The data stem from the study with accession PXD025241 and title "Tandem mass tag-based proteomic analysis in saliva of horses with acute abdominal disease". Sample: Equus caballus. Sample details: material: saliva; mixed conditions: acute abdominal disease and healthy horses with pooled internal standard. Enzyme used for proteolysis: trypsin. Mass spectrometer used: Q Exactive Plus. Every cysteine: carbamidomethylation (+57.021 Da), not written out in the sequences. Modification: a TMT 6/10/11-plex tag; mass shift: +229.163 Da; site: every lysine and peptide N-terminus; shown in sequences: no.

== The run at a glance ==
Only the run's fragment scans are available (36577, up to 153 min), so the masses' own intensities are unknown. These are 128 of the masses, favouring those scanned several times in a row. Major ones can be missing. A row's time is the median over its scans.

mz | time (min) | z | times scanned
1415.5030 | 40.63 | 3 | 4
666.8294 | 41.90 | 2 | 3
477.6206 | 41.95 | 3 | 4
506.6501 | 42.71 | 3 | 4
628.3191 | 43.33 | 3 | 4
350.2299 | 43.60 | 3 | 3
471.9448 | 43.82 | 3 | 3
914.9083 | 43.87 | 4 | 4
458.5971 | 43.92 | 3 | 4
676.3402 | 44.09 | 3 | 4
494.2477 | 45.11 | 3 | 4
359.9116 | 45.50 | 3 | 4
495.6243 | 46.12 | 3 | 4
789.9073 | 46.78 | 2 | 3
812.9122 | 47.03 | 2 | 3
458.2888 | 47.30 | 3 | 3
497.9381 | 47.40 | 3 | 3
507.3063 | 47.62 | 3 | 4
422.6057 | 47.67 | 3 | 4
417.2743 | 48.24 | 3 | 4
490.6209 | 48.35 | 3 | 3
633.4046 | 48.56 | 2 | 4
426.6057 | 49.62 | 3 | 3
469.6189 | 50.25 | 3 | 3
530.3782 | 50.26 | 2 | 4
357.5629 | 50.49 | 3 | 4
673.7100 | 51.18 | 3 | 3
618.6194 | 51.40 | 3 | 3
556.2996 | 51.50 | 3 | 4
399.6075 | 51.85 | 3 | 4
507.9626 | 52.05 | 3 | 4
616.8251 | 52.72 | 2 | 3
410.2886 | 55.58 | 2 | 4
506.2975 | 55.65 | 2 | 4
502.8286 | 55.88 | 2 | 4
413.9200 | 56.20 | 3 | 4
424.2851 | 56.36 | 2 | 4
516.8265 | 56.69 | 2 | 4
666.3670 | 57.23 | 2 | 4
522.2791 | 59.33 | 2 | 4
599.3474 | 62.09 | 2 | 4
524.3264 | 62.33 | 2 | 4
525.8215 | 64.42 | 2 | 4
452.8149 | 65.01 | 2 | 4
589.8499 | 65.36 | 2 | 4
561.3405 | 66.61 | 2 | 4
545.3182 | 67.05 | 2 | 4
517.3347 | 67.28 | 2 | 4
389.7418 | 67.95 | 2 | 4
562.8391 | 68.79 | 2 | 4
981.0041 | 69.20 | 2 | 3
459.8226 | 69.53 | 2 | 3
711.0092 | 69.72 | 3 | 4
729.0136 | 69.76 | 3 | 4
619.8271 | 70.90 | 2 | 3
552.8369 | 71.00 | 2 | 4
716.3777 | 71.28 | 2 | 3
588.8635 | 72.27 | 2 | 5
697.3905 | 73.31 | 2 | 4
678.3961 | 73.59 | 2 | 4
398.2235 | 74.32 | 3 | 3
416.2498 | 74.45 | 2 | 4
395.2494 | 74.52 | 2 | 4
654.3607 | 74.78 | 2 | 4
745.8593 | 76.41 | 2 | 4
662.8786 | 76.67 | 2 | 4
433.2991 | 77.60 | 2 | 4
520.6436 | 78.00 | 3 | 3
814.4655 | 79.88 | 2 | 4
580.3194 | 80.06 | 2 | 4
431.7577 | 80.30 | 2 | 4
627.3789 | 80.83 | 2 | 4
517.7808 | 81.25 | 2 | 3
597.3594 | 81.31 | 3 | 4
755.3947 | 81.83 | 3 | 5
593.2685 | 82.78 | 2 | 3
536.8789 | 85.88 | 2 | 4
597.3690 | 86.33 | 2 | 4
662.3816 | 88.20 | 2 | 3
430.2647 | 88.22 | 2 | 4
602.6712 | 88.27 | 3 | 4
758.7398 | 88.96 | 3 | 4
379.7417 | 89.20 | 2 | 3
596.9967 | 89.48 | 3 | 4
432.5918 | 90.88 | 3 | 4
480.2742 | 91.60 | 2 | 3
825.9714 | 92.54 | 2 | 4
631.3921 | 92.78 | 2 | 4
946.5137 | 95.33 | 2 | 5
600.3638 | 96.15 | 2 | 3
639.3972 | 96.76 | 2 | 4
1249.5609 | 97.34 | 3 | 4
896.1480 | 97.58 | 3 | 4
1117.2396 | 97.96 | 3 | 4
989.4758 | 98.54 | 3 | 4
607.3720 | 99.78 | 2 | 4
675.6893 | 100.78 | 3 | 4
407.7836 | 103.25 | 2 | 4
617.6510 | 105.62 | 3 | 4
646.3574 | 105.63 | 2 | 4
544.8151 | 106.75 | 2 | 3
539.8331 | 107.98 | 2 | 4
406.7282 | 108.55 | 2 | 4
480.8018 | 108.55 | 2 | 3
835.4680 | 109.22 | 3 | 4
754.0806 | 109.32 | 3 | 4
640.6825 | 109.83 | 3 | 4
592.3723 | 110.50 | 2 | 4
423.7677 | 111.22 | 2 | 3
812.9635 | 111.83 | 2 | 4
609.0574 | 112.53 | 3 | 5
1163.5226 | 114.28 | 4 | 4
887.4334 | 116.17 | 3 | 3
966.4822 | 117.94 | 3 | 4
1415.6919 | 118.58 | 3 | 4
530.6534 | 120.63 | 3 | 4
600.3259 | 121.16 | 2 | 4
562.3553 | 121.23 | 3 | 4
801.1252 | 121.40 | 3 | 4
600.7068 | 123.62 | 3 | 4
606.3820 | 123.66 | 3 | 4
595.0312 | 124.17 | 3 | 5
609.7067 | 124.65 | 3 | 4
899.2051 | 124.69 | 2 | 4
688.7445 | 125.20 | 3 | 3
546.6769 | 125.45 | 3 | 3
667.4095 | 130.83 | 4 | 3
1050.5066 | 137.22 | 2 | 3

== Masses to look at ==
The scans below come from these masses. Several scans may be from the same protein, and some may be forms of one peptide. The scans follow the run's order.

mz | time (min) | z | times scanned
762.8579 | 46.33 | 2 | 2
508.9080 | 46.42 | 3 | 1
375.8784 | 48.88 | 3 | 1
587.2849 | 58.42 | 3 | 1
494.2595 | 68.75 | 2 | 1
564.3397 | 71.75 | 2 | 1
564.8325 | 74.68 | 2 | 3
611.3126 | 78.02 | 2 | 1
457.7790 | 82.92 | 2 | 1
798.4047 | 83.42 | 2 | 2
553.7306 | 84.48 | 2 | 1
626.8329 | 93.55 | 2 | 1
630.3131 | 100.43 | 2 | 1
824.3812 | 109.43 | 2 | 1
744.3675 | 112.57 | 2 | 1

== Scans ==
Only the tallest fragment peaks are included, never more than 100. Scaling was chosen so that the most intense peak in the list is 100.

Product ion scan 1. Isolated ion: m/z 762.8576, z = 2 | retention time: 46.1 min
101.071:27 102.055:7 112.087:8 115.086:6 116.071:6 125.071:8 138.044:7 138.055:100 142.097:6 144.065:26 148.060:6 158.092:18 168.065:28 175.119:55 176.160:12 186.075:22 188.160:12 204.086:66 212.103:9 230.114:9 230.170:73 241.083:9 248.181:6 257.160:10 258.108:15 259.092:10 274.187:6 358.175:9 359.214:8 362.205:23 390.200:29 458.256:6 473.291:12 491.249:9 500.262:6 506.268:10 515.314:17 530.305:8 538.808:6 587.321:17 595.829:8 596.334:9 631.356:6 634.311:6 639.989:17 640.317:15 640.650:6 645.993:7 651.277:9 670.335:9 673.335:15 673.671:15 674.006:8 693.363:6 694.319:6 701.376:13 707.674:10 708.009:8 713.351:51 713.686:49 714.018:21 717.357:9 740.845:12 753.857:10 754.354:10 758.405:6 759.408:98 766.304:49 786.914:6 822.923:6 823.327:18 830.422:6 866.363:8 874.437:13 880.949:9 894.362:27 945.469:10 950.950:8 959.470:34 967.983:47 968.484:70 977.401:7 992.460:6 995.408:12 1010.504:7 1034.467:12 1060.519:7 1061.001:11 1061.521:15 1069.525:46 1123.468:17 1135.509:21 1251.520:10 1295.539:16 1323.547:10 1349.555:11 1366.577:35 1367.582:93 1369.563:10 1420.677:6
Match: CTCDGATQQVR (prob. 0.99)
Source protein: Fc gamma binding protein (FCGBP, A0A3Q2I7S8)
Identified fragments: imm. Q 101.071 | imm. R-NH3 112.087 | y1-NH3 158.092 | y1 175.119 | GAT-H2O internal 212.103 | GAT internal 230.114 | tag ion 230.170 | y2-NH3 257.160 | y2 274.187 | a1 362.205 | b1 390.200 | b2 491.249 | y4 530.305 | y5 631.356 | b3 651.277 | prec-H2O²⁺ 753.857 | prec-H2O²⁺ M+1 754.354 | y7 759.408 | b4 766.304 | b5 823.327 | a6 866.363 | y8 874.437 | b6 894.362 | b7-H2O 977.401 | b7 995.408 | y9 1034.467 | b8 1123.468 | y10 1135.509 | b9 1251.520

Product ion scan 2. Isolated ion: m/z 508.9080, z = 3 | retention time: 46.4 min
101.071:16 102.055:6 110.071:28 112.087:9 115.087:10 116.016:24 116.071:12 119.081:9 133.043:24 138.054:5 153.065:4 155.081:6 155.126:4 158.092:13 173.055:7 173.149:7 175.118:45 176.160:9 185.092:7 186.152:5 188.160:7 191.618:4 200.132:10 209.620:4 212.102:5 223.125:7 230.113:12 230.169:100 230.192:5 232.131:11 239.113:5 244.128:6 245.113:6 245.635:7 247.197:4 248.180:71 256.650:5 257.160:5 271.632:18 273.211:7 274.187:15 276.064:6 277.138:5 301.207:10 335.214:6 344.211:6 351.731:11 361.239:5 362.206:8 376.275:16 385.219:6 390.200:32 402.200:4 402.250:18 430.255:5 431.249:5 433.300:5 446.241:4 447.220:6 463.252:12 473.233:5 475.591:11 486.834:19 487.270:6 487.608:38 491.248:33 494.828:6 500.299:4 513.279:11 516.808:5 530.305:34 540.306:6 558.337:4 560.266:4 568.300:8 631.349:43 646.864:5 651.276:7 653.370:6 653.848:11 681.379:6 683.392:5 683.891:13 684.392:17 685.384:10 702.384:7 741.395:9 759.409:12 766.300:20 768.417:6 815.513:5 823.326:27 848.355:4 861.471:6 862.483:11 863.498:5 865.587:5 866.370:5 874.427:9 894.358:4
The same neutral mass as scan 1, at another charge and at about the same time. The peaks in common include scan 1's b5, b6, y1, y2, y4, y5, y7 and y8.
Match: CTCDGATQQVR (prob. 0.99)
Source protein: Fc gamma binding protein (FCGBP, A0A3Q2I7S8)
Identified fragments: imm. Q 101.071 | imm. R-NH3 112.087 | imm. C(cam) 133.043 | y1-NH3 158.092 | y1 175.118 | GAT-H2O internal 212.102 | GAT internal 230.113 | tag ion 230.169 | y2-NH3 257.160 | y2 274.187 | a1 362.206 | y3-NH3 385.219 | b1 390.200 | y3 402.250 | a2 463.252 | b2-H2O 473.233 | b2 491.248 | y4-NH3 513.279 | y4 530.305 | y5 631.349 | b3 651.276 | y6 702.384 | y7-H2O 741.395 | y7 759.409 | b4 766.300 | b5 823.326 | a6 866.370 | y8 874.427 | b6 894.358

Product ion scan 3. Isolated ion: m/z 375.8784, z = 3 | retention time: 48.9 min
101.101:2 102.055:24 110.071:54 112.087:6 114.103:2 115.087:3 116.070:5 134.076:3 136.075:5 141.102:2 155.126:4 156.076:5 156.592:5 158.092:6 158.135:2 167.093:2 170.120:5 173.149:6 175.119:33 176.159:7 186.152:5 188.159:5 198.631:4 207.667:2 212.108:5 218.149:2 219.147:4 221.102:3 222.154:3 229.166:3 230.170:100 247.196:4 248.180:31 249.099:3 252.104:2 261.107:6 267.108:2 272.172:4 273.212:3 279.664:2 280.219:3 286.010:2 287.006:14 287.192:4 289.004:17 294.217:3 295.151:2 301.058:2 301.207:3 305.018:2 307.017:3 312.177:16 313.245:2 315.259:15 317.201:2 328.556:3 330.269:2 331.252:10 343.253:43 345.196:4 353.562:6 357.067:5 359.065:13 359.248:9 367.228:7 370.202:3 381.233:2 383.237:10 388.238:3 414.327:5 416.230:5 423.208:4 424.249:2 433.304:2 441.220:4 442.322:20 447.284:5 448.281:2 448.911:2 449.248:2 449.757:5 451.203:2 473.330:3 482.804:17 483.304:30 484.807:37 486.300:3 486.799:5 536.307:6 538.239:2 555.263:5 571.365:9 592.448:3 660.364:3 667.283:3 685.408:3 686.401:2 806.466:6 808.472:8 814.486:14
Match: LVENEHR (prob. 0.99)
Source protein: Fc gamma binding protein (FCGBP, A0A3Q2I7S8)
Identified fragments: imm. E 102.055 | imm. H 110.071 | imm. R-NH3 112.087 | y2²⁺ 156.592 | y1-NH3 158.092 | y1 175.119 | y3-H2O²⁺ 212.108 | tag ion 230.170 | y2-NH3 295.151 | y2 312.177 | a1 315.259 | b1 343.253 | prec-NH3³⁺ 370.202 | a2 414.327 | y3-H2O 423.208 | y3 441.220 | b2 442.322 | y4-NH3 538.239 | y4 555.263 | b3 571.365 | y5-NH3 667.283 | b4 685.408

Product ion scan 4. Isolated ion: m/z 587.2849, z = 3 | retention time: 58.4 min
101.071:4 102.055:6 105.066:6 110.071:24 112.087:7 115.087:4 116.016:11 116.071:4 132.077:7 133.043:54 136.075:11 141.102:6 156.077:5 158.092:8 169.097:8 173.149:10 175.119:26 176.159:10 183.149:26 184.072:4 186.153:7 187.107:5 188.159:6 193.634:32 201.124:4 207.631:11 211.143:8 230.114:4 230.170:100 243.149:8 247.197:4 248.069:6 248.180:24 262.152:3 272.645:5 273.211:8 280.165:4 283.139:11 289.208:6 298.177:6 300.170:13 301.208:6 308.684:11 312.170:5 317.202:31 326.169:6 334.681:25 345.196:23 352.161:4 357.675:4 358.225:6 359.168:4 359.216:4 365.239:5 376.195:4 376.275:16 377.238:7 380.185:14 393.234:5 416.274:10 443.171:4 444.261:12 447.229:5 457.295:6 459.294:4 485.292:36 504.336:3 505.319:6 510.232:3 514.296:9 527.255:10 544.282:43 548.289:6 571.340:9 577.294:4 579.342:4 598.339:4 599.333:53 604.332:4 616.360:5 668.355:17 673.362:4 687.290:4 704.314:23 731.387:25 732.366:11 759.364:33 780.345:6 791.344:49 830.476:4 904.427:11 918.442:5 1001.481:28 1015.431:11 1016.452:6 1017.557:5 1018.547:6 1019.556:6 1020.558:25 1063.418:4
Match: SPANCPLSCPANSR (prob. 0.99)
Source protein: Fc gamma binding protein (FCGBP, A0A3Q2I7S8)
Identified fragments: imm. R-NH3 112.087 | imm. C(cam) 133.043 | y1-NH3 158.092 | y1 175.119 | tag ion 230.170 | y2 262.152 | y5²⁺ 272.645 | PLS-H2O internal 280.165 | PAN internal 283.139 | a1 289.208 | PLS internal 298.177 | b1 317.202 | y3-NH3 359.168 | y3 376.195 | PANC internal 443.171 | y4 447.229 | a3 457.295 | b3 485.292 | y5-NH3 527.255 | y5 544.282 | a4 571.340 | b4 599.333 | y6-NH3 687.290 | y6 704.314 | b5 759.364 | y7 791.344 | y8 904.427 | y9 1001.481

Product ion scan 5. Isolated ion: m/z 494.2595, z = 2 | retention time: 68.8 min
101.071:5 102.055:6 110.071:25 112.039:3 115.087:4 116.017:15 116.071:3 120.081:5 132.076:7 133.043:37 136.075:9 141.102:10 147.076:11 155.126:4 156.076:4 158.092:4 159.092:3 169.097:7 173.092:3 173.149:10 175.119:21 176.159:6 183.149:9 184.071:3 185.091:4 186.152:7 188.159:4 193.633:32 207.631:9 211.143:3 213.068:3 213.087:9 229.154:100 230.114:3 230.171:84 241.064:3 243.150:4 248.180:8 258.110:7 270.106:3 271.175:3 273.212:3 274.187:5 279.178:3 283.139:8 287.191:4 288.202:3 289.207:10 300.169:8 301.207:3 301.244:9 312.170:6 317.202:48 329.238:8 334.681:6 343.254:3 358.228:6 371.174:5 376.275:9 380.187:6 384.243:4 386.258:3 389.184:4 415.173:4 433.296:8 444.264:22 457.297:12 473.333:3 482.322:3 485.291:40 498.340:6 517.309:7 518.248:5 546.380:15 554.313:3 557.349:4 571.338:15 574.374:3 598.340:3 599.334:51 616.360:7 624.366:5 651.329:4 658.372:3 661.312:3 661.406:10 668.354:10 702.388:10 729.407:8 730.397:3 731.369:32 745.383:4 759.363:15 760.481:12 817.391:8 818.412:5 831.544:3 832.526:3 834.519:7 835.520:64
Compared with scan 4, this peptide measures about 772.33 Da lighter. Shared peaks include that scan's b1, b3, b4 and b5. Shifted by that mass: scan 4's y9 to 229.154 (y2 here).
Match: SPANCPL (prob. 0.85); else something unlisted (prob. 0.15)
Source protein: Fc gamma binding protein (FCGBP, A0A3Q2I7S8)
Identified fragments: imm. C(cam) 133.043 | y2-H2O 211.143 | y2 229.154 | tag ion 230.171 | PAN internal 283.139 | a1 289.207 | b1 317.202 | y3-H2O 371.174 | a2 386.258 | y3 389.184 | a3 457.297 | b3 485.291 | a4 571.338 | b4 599.334 | a5 731.369 | b5 759.363

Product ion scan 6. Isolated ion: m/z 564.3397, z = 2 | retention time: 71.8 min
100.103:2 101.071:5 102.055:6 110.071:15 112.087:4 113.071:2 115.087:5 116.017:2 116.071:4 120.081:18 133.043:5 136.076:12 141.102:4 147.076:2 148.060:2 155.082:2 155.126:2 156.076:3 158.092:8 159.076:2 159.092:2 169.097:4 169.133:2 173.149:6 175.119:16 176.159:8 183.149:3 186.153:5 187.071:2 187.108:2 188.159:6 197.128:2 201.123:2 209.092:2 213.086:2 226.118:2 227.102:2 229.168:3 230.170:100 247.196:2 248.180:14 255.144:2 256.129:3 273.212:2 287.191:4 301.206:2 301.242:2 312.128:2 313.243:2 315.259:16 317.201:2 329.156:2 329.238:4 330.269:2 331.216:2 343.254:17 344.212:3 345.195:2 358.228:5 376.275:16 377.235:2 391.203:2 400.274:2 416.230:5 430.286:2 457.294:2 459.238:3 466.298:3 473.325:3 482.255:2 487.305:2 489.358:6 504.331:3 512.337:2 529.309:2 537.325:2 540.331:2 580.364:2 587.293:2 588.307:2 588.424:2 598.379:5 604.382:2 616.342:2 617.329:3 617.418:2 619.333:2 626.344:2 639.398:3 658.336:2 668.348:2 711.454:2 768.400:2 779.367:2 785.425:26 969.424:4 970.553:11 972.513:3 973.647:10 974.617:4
Match: LPASLANGR (prob. 0.98)
Source protein: Fc gamma binding protein (FCGBP, A0A3Q2I7S8)
Identified fragments: imm. R-NH3 112.087 | y1-NH3 158.092 | y1 175.119 | tag ion 230.170 | a1 315.259 | y3-NH3 329.156 | b1 343.254 | b4-H2O 580.364 | b4 598.379 | y6 617.329 | b5 711.454 | y8-NH3 768.400 | y8 785.425

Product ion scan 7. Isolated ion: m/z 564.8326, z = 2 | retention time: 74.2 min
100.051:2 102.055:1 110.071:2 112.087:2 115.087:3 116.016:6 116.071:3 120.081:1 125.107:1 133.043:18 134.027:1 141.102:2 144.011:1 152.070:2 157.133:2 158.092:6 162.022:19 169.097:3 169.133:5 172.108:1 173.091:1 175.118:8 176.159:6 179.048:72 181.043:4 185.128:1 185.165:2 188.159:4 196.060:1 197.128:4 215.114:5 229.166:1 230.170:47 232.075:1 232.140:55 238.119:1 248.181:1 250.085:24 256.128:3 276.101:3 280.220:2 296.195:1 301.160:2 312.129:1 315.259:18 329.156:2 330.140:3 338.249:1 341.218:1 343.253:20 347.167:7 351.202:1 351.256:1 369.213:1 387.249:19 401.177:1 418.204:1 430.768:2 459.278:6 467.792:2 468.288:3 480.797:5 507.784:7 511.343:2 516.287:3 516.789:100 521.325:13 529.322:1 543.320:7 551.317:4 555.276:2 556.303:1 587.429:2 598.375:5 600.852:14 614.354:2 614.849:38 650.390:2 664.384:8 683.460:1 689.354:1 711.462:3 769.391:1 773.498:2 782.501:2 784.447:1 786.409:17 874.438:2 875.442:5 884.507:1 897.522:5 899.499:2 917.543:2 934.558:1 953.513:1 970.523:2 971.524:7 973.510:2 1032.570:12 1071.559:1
Against scan 6, this peptide measures about 0.99 Da heavier. The peaks in common include scan 6's b1, b4, b5 and y1. Moved by the same mass: that scan's y8 to 786.409.
Match: LPASLAN[Deamidated]GR (prob. 0.99)
Source protein: Fc gamma binding protein (FCGBP, A0A3Q2I7S8)
Identified fragments: imm. R-NH3 112.087 | y1-NH3 158.092 | y1 175.118 | y2-NH3 215.114 | tag ion 230.170 | y2 232.140 | PAS-H2O internal 238.119 | PAS internal 256.128 | a1 315.259 | y3-H2O 329.156 | y3-NH3 330.140 | b1 343.253 | y3 347.167 | PASL internal 369.213 | y4-NH3 401.177 | y4 418.204 | b3 511.343 | PASLAN[Deamidated] internal 555.276 | b4 598.375 | a5 683.460 | y7 689.354 | b5 711.462 | b6 782.501 | y8 786.409 | b7 897.522

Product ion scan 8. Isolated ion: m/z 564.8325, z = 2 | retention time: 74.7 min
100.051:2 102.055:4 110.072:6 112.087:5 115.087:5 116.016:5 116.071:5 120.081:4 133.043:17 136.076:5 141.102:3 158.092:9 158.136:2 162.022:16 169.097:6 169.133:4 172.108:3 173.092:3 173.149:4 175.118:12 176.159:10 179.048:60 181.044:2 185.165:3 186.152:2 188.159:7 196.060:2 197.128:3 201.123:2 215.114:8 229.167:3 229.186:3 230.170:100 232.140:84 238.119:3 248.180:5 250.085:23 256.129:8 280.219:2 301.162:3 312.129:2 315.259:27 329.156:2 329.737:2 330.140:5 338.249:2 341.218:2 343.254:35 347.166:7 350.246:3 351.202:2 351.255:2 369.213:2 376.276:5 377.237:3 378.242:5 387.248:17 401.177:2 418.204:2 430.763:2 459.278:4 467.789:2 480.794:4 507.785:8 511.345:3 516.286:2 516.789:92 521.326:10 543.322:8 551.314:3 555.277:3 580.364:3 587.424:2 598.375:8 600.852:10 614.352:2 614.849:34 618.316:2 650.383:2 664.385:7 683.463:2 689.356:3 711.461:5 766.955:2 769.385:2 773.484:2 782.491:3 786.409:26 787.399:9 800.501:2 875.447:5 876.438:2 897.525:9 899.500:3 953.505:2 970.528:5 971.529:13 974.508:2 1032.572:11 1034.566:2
The same precursor as scan 7. Shared peaks include scan 7's b6, b7, y1, y2, y3, y4, y7 and y8.
Match: LPASLAN[Deamidated]GR (prob. 0.99)
Source protein: Fc gamma binding protein (FCGBP, A0A3Q2I7S8)
Identified fragments: imm. R-NH3 112.087 | y1-NH3 158.092 | y1 175.118 | y2-NH3 215.114 | tag ion 230.170 | y2 232.140 | PAS-H2O internal 238.119 | PAS internal 256.129 | a1 315.259 | y3-H2O 329.156 | y3-NH3 330.140 | b1 343.254 | y3 347.166 | PASL internal 369.213 | y4-NH3 401.177 | y4 418.204 | b3 511.345 | PASLAN[Deamidated] internal 555.277 | b4-H2O 580.364 | b4 598.375 | y6 618.316 | a5 683.463 | y7 689.356 | b5 711.461 | y8-NH3 769.385 | b6 782.491 | y8 786.409 | b7 897.525

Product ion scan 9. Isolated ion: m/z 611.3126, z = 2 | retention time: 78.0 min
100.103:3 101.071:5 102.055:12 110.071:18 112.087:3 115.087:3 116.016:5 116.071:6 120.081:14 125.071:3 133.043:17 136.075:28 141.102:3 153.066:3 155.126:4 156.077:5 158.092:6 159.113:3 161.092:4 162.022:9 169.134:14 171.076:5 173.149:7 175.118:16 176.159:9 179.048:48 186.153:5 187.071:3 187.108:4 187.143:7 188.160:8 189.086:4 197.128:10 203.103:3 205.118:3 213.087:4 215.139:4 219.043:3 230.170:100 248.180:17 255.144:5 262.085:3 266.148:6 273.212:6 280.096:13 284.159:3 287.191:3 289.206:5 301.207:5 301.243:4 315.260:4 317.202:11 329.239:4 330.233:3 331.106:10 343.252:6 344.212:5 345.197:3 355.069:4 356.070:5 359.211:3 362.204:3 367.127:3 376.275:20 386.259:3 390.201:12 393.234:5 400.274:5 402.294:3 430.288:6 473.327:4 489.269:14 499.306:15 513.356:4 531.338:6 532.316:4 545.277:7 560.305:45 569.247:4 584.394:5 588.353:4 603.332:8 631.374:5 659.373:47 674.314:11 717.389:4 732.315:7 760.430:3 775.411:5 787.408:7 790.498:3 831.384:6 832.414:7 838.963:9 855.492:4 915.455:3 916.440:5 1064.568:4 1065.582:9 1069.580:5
Match: CVAVPVSTC (prob. 0.99)
Source protein: Fc gamma binding protein (FCGBP, A0A3Q2I7S8)
Identified fragments: imm. C(cam) 133.043 | y1 179.048 | tag ion 230.170 | y2-H2O 262.085 | PVS-H2O internal 266.148 | y2 280.096 | PVS internal 284.159 | a1 362.204 | y3 367.127 | b1 390.201 | b2 489.269 | a3 532.316 | b3 560.305 | a4 631.374 | b4 659.373 | y8 832.414 | b6 855.492

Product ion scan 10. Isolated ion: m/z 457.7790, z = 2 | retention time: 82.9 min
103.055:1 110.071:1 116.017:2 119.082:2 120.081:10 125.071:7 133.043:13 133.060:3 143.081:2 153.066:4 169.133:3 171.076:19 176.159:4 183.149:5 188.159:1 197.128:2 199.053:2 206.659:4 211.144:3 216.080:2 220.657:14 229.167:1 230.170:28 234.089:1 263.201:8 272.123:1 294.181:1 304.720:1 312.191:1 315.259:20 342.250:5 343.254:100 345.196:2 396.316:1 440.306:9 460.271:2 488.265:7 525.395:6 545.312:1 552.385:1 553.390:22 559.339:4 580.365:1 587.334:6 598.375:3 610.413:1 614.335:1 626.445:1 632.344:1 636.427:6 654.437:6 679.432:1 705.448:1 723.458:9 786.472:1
Compared with scan 8, the neutral mass is about 214.11 Da lighter. Recurring here: scan 8's b1 and b4. Shifted by that mass: that scan's y3 to 133.060 (y1 here).
Match: LPASLAN (prob. 0.90)
Source protein: Fc gamma binding protein (FCGBP, A0A3Q2I7S8)
Identified fragments: y1 133.060 | tag ion 230.170 | a1 315.259 | b1 343.254 | b2 440.306 | b4-H2O 580.365 | b4 598.375

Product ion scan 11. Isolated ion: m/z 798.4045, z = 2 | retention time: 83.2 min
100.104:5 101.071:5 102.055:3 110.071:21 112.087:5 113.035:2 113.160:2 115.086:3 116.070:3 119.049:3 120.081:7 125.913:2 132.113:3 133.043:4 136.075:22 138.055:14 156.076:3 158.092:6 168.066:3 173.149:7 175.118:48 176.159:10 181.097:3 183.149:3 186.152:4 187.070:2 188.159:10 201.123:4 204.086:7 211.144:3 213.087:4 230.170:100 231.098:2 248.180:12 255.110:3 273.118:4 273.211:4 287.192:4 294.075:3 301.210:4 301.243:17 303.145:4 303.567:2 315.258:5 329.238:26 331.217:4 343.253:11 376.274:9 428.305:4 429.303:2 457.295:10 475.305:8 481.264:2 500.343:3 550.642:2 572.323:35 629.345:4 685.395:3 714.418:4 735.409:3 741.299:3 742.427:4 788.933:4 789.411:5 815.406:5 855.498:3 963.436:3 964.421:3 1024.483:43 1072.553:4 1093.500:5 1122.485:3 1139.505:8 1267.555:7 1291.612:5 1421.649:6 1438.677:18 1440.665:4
Match: VQN[Deamidated]GLLGCYADR (prob. 0.99)
Source protein: Fc gamma binding protein (FCGBP, A0A3Q2I7S8)
Identified fragments: imm. Q 101.071 | imm. R-NH3 112.087 | imm. C(cam) 133.043 | imm. Y 136.075 | y1-NH3 158.092 | y1 175.118 | tag ion 230.170 | y2-NH3 273.118 | a1 301.243 | b1 329.238 | a2 429.303 | b2 457.295 | b3 572.323 | b4 629.345 | y6 741.299 | b5 742.427 | prec-H2O²⁺ 789.411 | b6 855.498 | y9 1024.483 | b8 1072.553 | y10-NH3 1122.485 | y10 1139.505 | y11 1267.555

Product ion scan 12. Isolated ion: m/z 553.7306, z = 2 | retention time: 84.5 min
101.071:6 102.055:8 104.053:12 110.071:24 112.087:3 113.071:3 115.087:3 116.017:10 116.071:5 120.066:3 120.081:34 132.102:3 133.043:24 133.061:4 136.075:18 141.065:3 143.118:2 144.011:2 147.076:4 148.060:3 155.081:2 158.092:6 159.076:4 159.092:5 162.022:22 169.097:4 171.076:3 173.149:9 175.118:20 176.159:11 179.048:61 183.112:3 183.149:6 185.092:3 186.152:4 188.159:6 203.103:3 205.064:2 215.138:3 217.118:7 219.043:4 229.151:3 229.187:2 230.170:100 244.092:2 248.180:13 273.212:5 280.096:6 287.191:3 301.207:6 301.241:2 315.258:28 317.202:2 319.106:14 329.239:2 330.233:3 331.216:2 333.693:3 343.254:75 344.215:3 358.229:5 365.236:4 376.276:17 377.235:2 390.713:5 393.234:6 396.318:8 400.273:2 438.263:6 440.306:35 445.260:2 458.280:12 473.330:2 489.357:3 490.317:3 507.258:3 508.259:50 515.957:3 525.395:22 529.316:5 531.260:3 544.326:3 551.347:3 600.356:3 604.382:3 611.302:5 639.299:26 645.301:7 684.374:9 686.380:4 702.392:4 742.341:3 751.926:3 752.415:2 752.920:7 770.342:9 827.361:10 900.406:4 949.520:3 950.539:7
Match: YDMMGTC (prob. 0.98)
Source protein: Fc gamma binding protein (FCGBP, A0A3Q2I7S8)
Identified fragments: imm. M 104.053 | imm. C(cam) 133.043 | imm. Y 136.075 | y1 179.048 | tag ion 230.170 | y2 280.096 | y3-H2O 319.106 | a1 365.236 | b1 393.234 | b2 508.259 | a3 611.302 | b3 639.299 | a4 742.341 | b4 770.342 | b5 827.361

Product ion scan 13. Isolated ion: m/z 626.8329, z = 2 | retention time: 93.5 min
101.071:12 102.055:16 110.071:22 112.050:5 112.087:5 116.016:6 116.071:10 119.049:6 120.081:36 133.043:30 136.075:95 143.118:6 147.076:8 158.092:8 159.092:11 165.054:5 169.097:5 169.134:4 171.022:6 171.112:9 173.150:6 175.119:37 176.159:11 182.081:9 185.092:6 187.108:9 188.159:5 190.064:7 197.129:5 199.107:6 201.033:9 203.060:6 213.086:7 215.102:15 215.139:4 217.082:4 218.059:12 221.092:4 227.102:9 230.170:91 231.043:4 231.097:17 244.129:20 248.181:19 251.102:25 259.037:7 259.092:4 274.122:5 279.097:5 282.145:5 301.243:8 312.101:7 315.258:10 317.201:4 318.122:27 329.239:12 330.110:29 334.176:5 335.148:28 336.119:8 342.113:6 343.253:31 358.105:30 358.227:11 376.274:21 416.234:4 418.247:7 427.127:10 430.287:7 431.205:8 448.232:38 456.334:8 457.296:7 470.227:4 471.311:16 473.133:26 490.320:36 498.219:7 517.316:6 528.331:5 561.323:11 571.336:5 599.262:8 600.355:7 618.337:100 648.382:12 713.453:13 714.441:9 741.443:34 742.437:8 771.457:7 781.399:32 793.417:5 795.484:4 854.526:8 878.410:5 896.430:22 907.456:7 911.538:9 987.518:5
Match: VQNGLLGCY (prob. 0.80); else something unlisted (prob. 0.20)
Source protein: Fc gamma binding protein (FCGBP, A0A3Q2I7S8), if the peptide is right
Identified fragments: imm. Q 101.071 | imm. C(cam) 133.043 | imm. Y 136.075 | y1 182.081 | tag ion 230.170 | a1 301.243 | b1 329.239 | y2 342.113 | b2 457.296 | b3 571.336 | a5 713.453 | b5 741.443 | b6 854.526 | b7 911.538

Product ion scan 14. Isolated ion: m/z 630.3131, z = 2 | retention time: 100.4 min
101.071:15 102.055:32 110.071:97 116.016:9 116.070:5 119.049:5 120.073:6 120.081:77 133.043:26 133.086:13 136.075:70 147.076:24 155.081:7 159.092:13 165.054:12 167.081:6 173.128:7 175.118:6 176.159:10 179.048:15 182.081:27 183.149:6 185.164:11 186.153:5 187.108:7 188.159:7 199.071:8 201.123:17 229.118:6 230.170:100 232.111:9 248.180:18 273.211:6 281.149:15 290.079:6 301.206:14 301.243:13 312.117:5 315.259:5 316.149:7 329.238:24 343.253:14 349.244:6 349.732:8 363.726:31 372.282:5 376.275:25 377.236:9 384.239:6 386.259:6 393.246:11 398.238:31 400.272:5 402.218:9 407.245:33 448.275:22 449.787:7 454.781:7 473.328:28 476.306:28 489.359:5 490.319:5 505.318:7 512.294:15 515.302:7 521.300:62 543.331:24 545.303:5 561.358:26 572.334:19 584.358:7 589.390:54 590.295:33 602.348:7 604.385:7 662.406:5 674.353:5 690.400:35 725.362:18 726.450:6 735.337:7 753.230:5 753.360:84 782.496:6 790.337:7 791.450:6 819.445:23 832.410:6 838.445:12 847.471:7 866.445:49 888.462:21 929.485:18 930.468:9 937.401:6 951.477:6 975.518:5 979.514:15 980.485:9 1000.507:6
Match: AFLEECVY (prob. 0.85); else something unlisted (prob. 0.15)
Source protein: Fc gamma binding protein (FCGBP, A0A3Q2I7S8)
Identified fragments: imm. E 102.055 | imm. F 120.081 | imm. C(cam) 133.043 | imm. Y 136.075 | y1 182.081 | tag ion 230.170 | a1 273.211 | y2 281.149 | b1 301.206 | b2 448.275 | b3 561.358 | a4 662.406 | b4 690.400 | a5 791.450 | b5 819.445

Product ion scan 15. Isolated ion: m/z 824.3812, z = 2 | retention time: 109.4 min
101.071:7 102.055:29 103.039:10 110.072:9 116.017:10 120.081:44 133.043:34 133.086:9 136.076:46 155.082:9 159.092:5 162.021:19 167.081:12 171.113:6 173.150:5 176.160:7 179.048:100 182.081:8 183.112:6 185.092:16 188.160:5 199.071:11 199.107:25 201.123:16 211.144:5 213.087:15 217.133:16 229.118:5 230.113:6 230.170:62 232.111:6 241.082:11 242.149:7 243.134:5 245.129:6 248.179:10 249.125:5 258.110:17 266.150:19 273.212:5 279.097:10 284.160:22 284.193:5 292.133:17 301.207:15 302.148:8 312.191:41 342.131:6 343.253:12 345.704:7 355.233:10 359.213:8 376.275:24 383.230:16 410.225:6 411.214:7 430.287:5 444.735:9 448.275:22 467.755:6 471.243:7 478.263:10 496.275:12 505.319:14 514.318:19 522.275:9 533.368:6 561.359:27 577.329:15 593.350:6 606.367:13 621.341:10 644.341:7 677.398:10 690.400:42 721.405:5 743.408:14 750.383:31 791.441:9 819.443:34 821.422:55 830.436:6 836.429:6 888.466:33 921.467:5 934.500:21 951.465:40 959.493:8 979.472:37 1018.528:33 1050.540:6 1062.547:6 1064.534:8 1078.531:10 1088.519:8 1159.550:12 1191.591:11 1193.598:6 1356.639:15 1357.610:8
Against scan 14, the neutral mass is about 388.14 Da heavier. Shared peaks include that scan's b1, b2, b3, b4 and b5.
Match: AFLEECVYDLC (prob. 0.99)
Source protein: Fc gamma binding protein (FCGBP, A0A3Q2I7S8)
Identified fragments: imm. E 102.055 | imm. F 120.081 | imm. C(cam) 133.043 | imm. Y 136.076 | y1 179.048 | tag ion 230.170 | a1 273.212 | y2 292.133 | b1 301.207 | b2 448.275 | a3 533.368 | b3 561.359 | b4 690.400 | b5 819.443 | b6 979.472 | b9 1356.639

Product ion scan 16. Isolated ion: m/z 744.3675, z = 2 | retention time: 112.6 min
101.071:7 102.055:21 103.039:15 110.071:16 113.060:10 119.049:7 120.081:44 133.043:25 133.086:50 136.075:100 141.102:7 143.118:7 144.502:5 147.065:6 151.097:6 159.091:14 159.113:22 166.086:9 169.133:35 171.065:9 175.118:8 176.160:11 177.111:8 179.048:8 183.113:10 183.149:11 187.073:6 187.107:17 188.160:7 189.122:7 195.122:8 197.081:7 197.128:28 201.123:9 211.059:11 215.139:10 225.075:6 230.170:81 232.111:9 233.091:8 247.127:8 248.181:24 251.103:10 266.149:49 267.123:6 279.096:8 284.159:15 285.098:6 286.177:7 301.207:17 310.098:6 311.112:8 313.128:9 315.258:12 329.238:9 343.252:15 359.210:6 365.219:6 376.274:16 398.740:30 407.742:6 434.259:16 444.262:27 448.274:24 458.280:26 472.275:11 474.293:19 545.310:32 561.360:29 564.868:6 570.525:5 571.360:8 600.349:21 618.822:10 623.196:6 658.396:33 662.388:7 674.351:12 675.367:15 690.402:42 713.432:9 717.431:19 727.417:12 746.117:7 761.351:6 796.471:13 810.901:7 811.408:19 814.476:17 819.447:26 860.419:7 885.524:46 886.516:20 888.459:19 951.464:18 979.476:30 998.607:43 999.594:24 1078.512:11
Relative to scan 15, the neutral mass is about 160.03 Da lighter. Shared peaks include that scan's b1, b2, b3, b4, b5 and b6.
Match: AFLEECVYDL (prob. 0.80); else something unlisted (prob. 0.20)
Source protein: Fc gamma binding protein (FCGBP, A0A3Q2I7S8), if the peptide is right
Identified fragments: imm. E 102.055 | imm. F 120.081 | imm. C(cam) 133.043 | imm. Y 136.075 | tag ion 230.170 | y2 247.127 | b1 301.207 | b2 448.274 | b3 561.360 | b4 690.402 | b5 819.447 | b6 979.476

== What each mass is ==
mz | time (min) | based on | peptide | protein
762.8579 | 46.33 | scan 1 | CTCDGATQQVR | FCGBP
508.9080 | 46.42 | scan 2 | CTCDGATQQVR | FCGBP
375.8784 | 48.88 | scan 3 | LVENEHR | FCGBP
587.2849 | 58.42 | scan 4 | SPANCPLSCPANSR | FCGBP
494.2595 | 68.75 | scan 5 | SPANCPL | FCGBP
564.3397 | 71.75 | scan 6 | LPASLANGR | FCGBP
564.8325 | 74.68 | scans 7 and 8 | LPASLAN[Deamidated]GR | FCGBP
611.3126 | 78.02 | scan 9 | CVAVPVSTC | FCGBP
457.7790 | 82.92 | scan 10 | LPASLAN | FCGBP
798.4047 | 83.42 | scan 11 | VQN[Deamidated]GLLGCYADR | FCGBP
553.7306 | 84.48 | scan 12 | YDMMGTC | FCGBP
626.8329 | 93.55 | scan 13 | VQNGLLGCY (uncertain) | FCGBP, if the peptide is right
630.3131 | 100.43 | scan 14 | AFLEECVY | FCGBP
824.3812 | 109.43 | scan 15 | AFLEECVYDLC | FCGBP
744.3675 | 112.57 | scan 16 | AFLEECVYDL (uncertain) | FCGBP, if the peptide is right

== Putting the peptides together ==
- Scans 1, 2, 3, 4, 5, 6, 7, 8, 9, 10, 11, 12, 14 and 15: 11 peptides of Fc gamma binding protein (FCGBP, A0A3Q2I7S8). These scans cover residues 167-175, 191-197, 262-270, 398-408, 440-453, 527-537, 552-563 and 609-615 of its 2702 residues. Scans 13 and 16 may belong here too.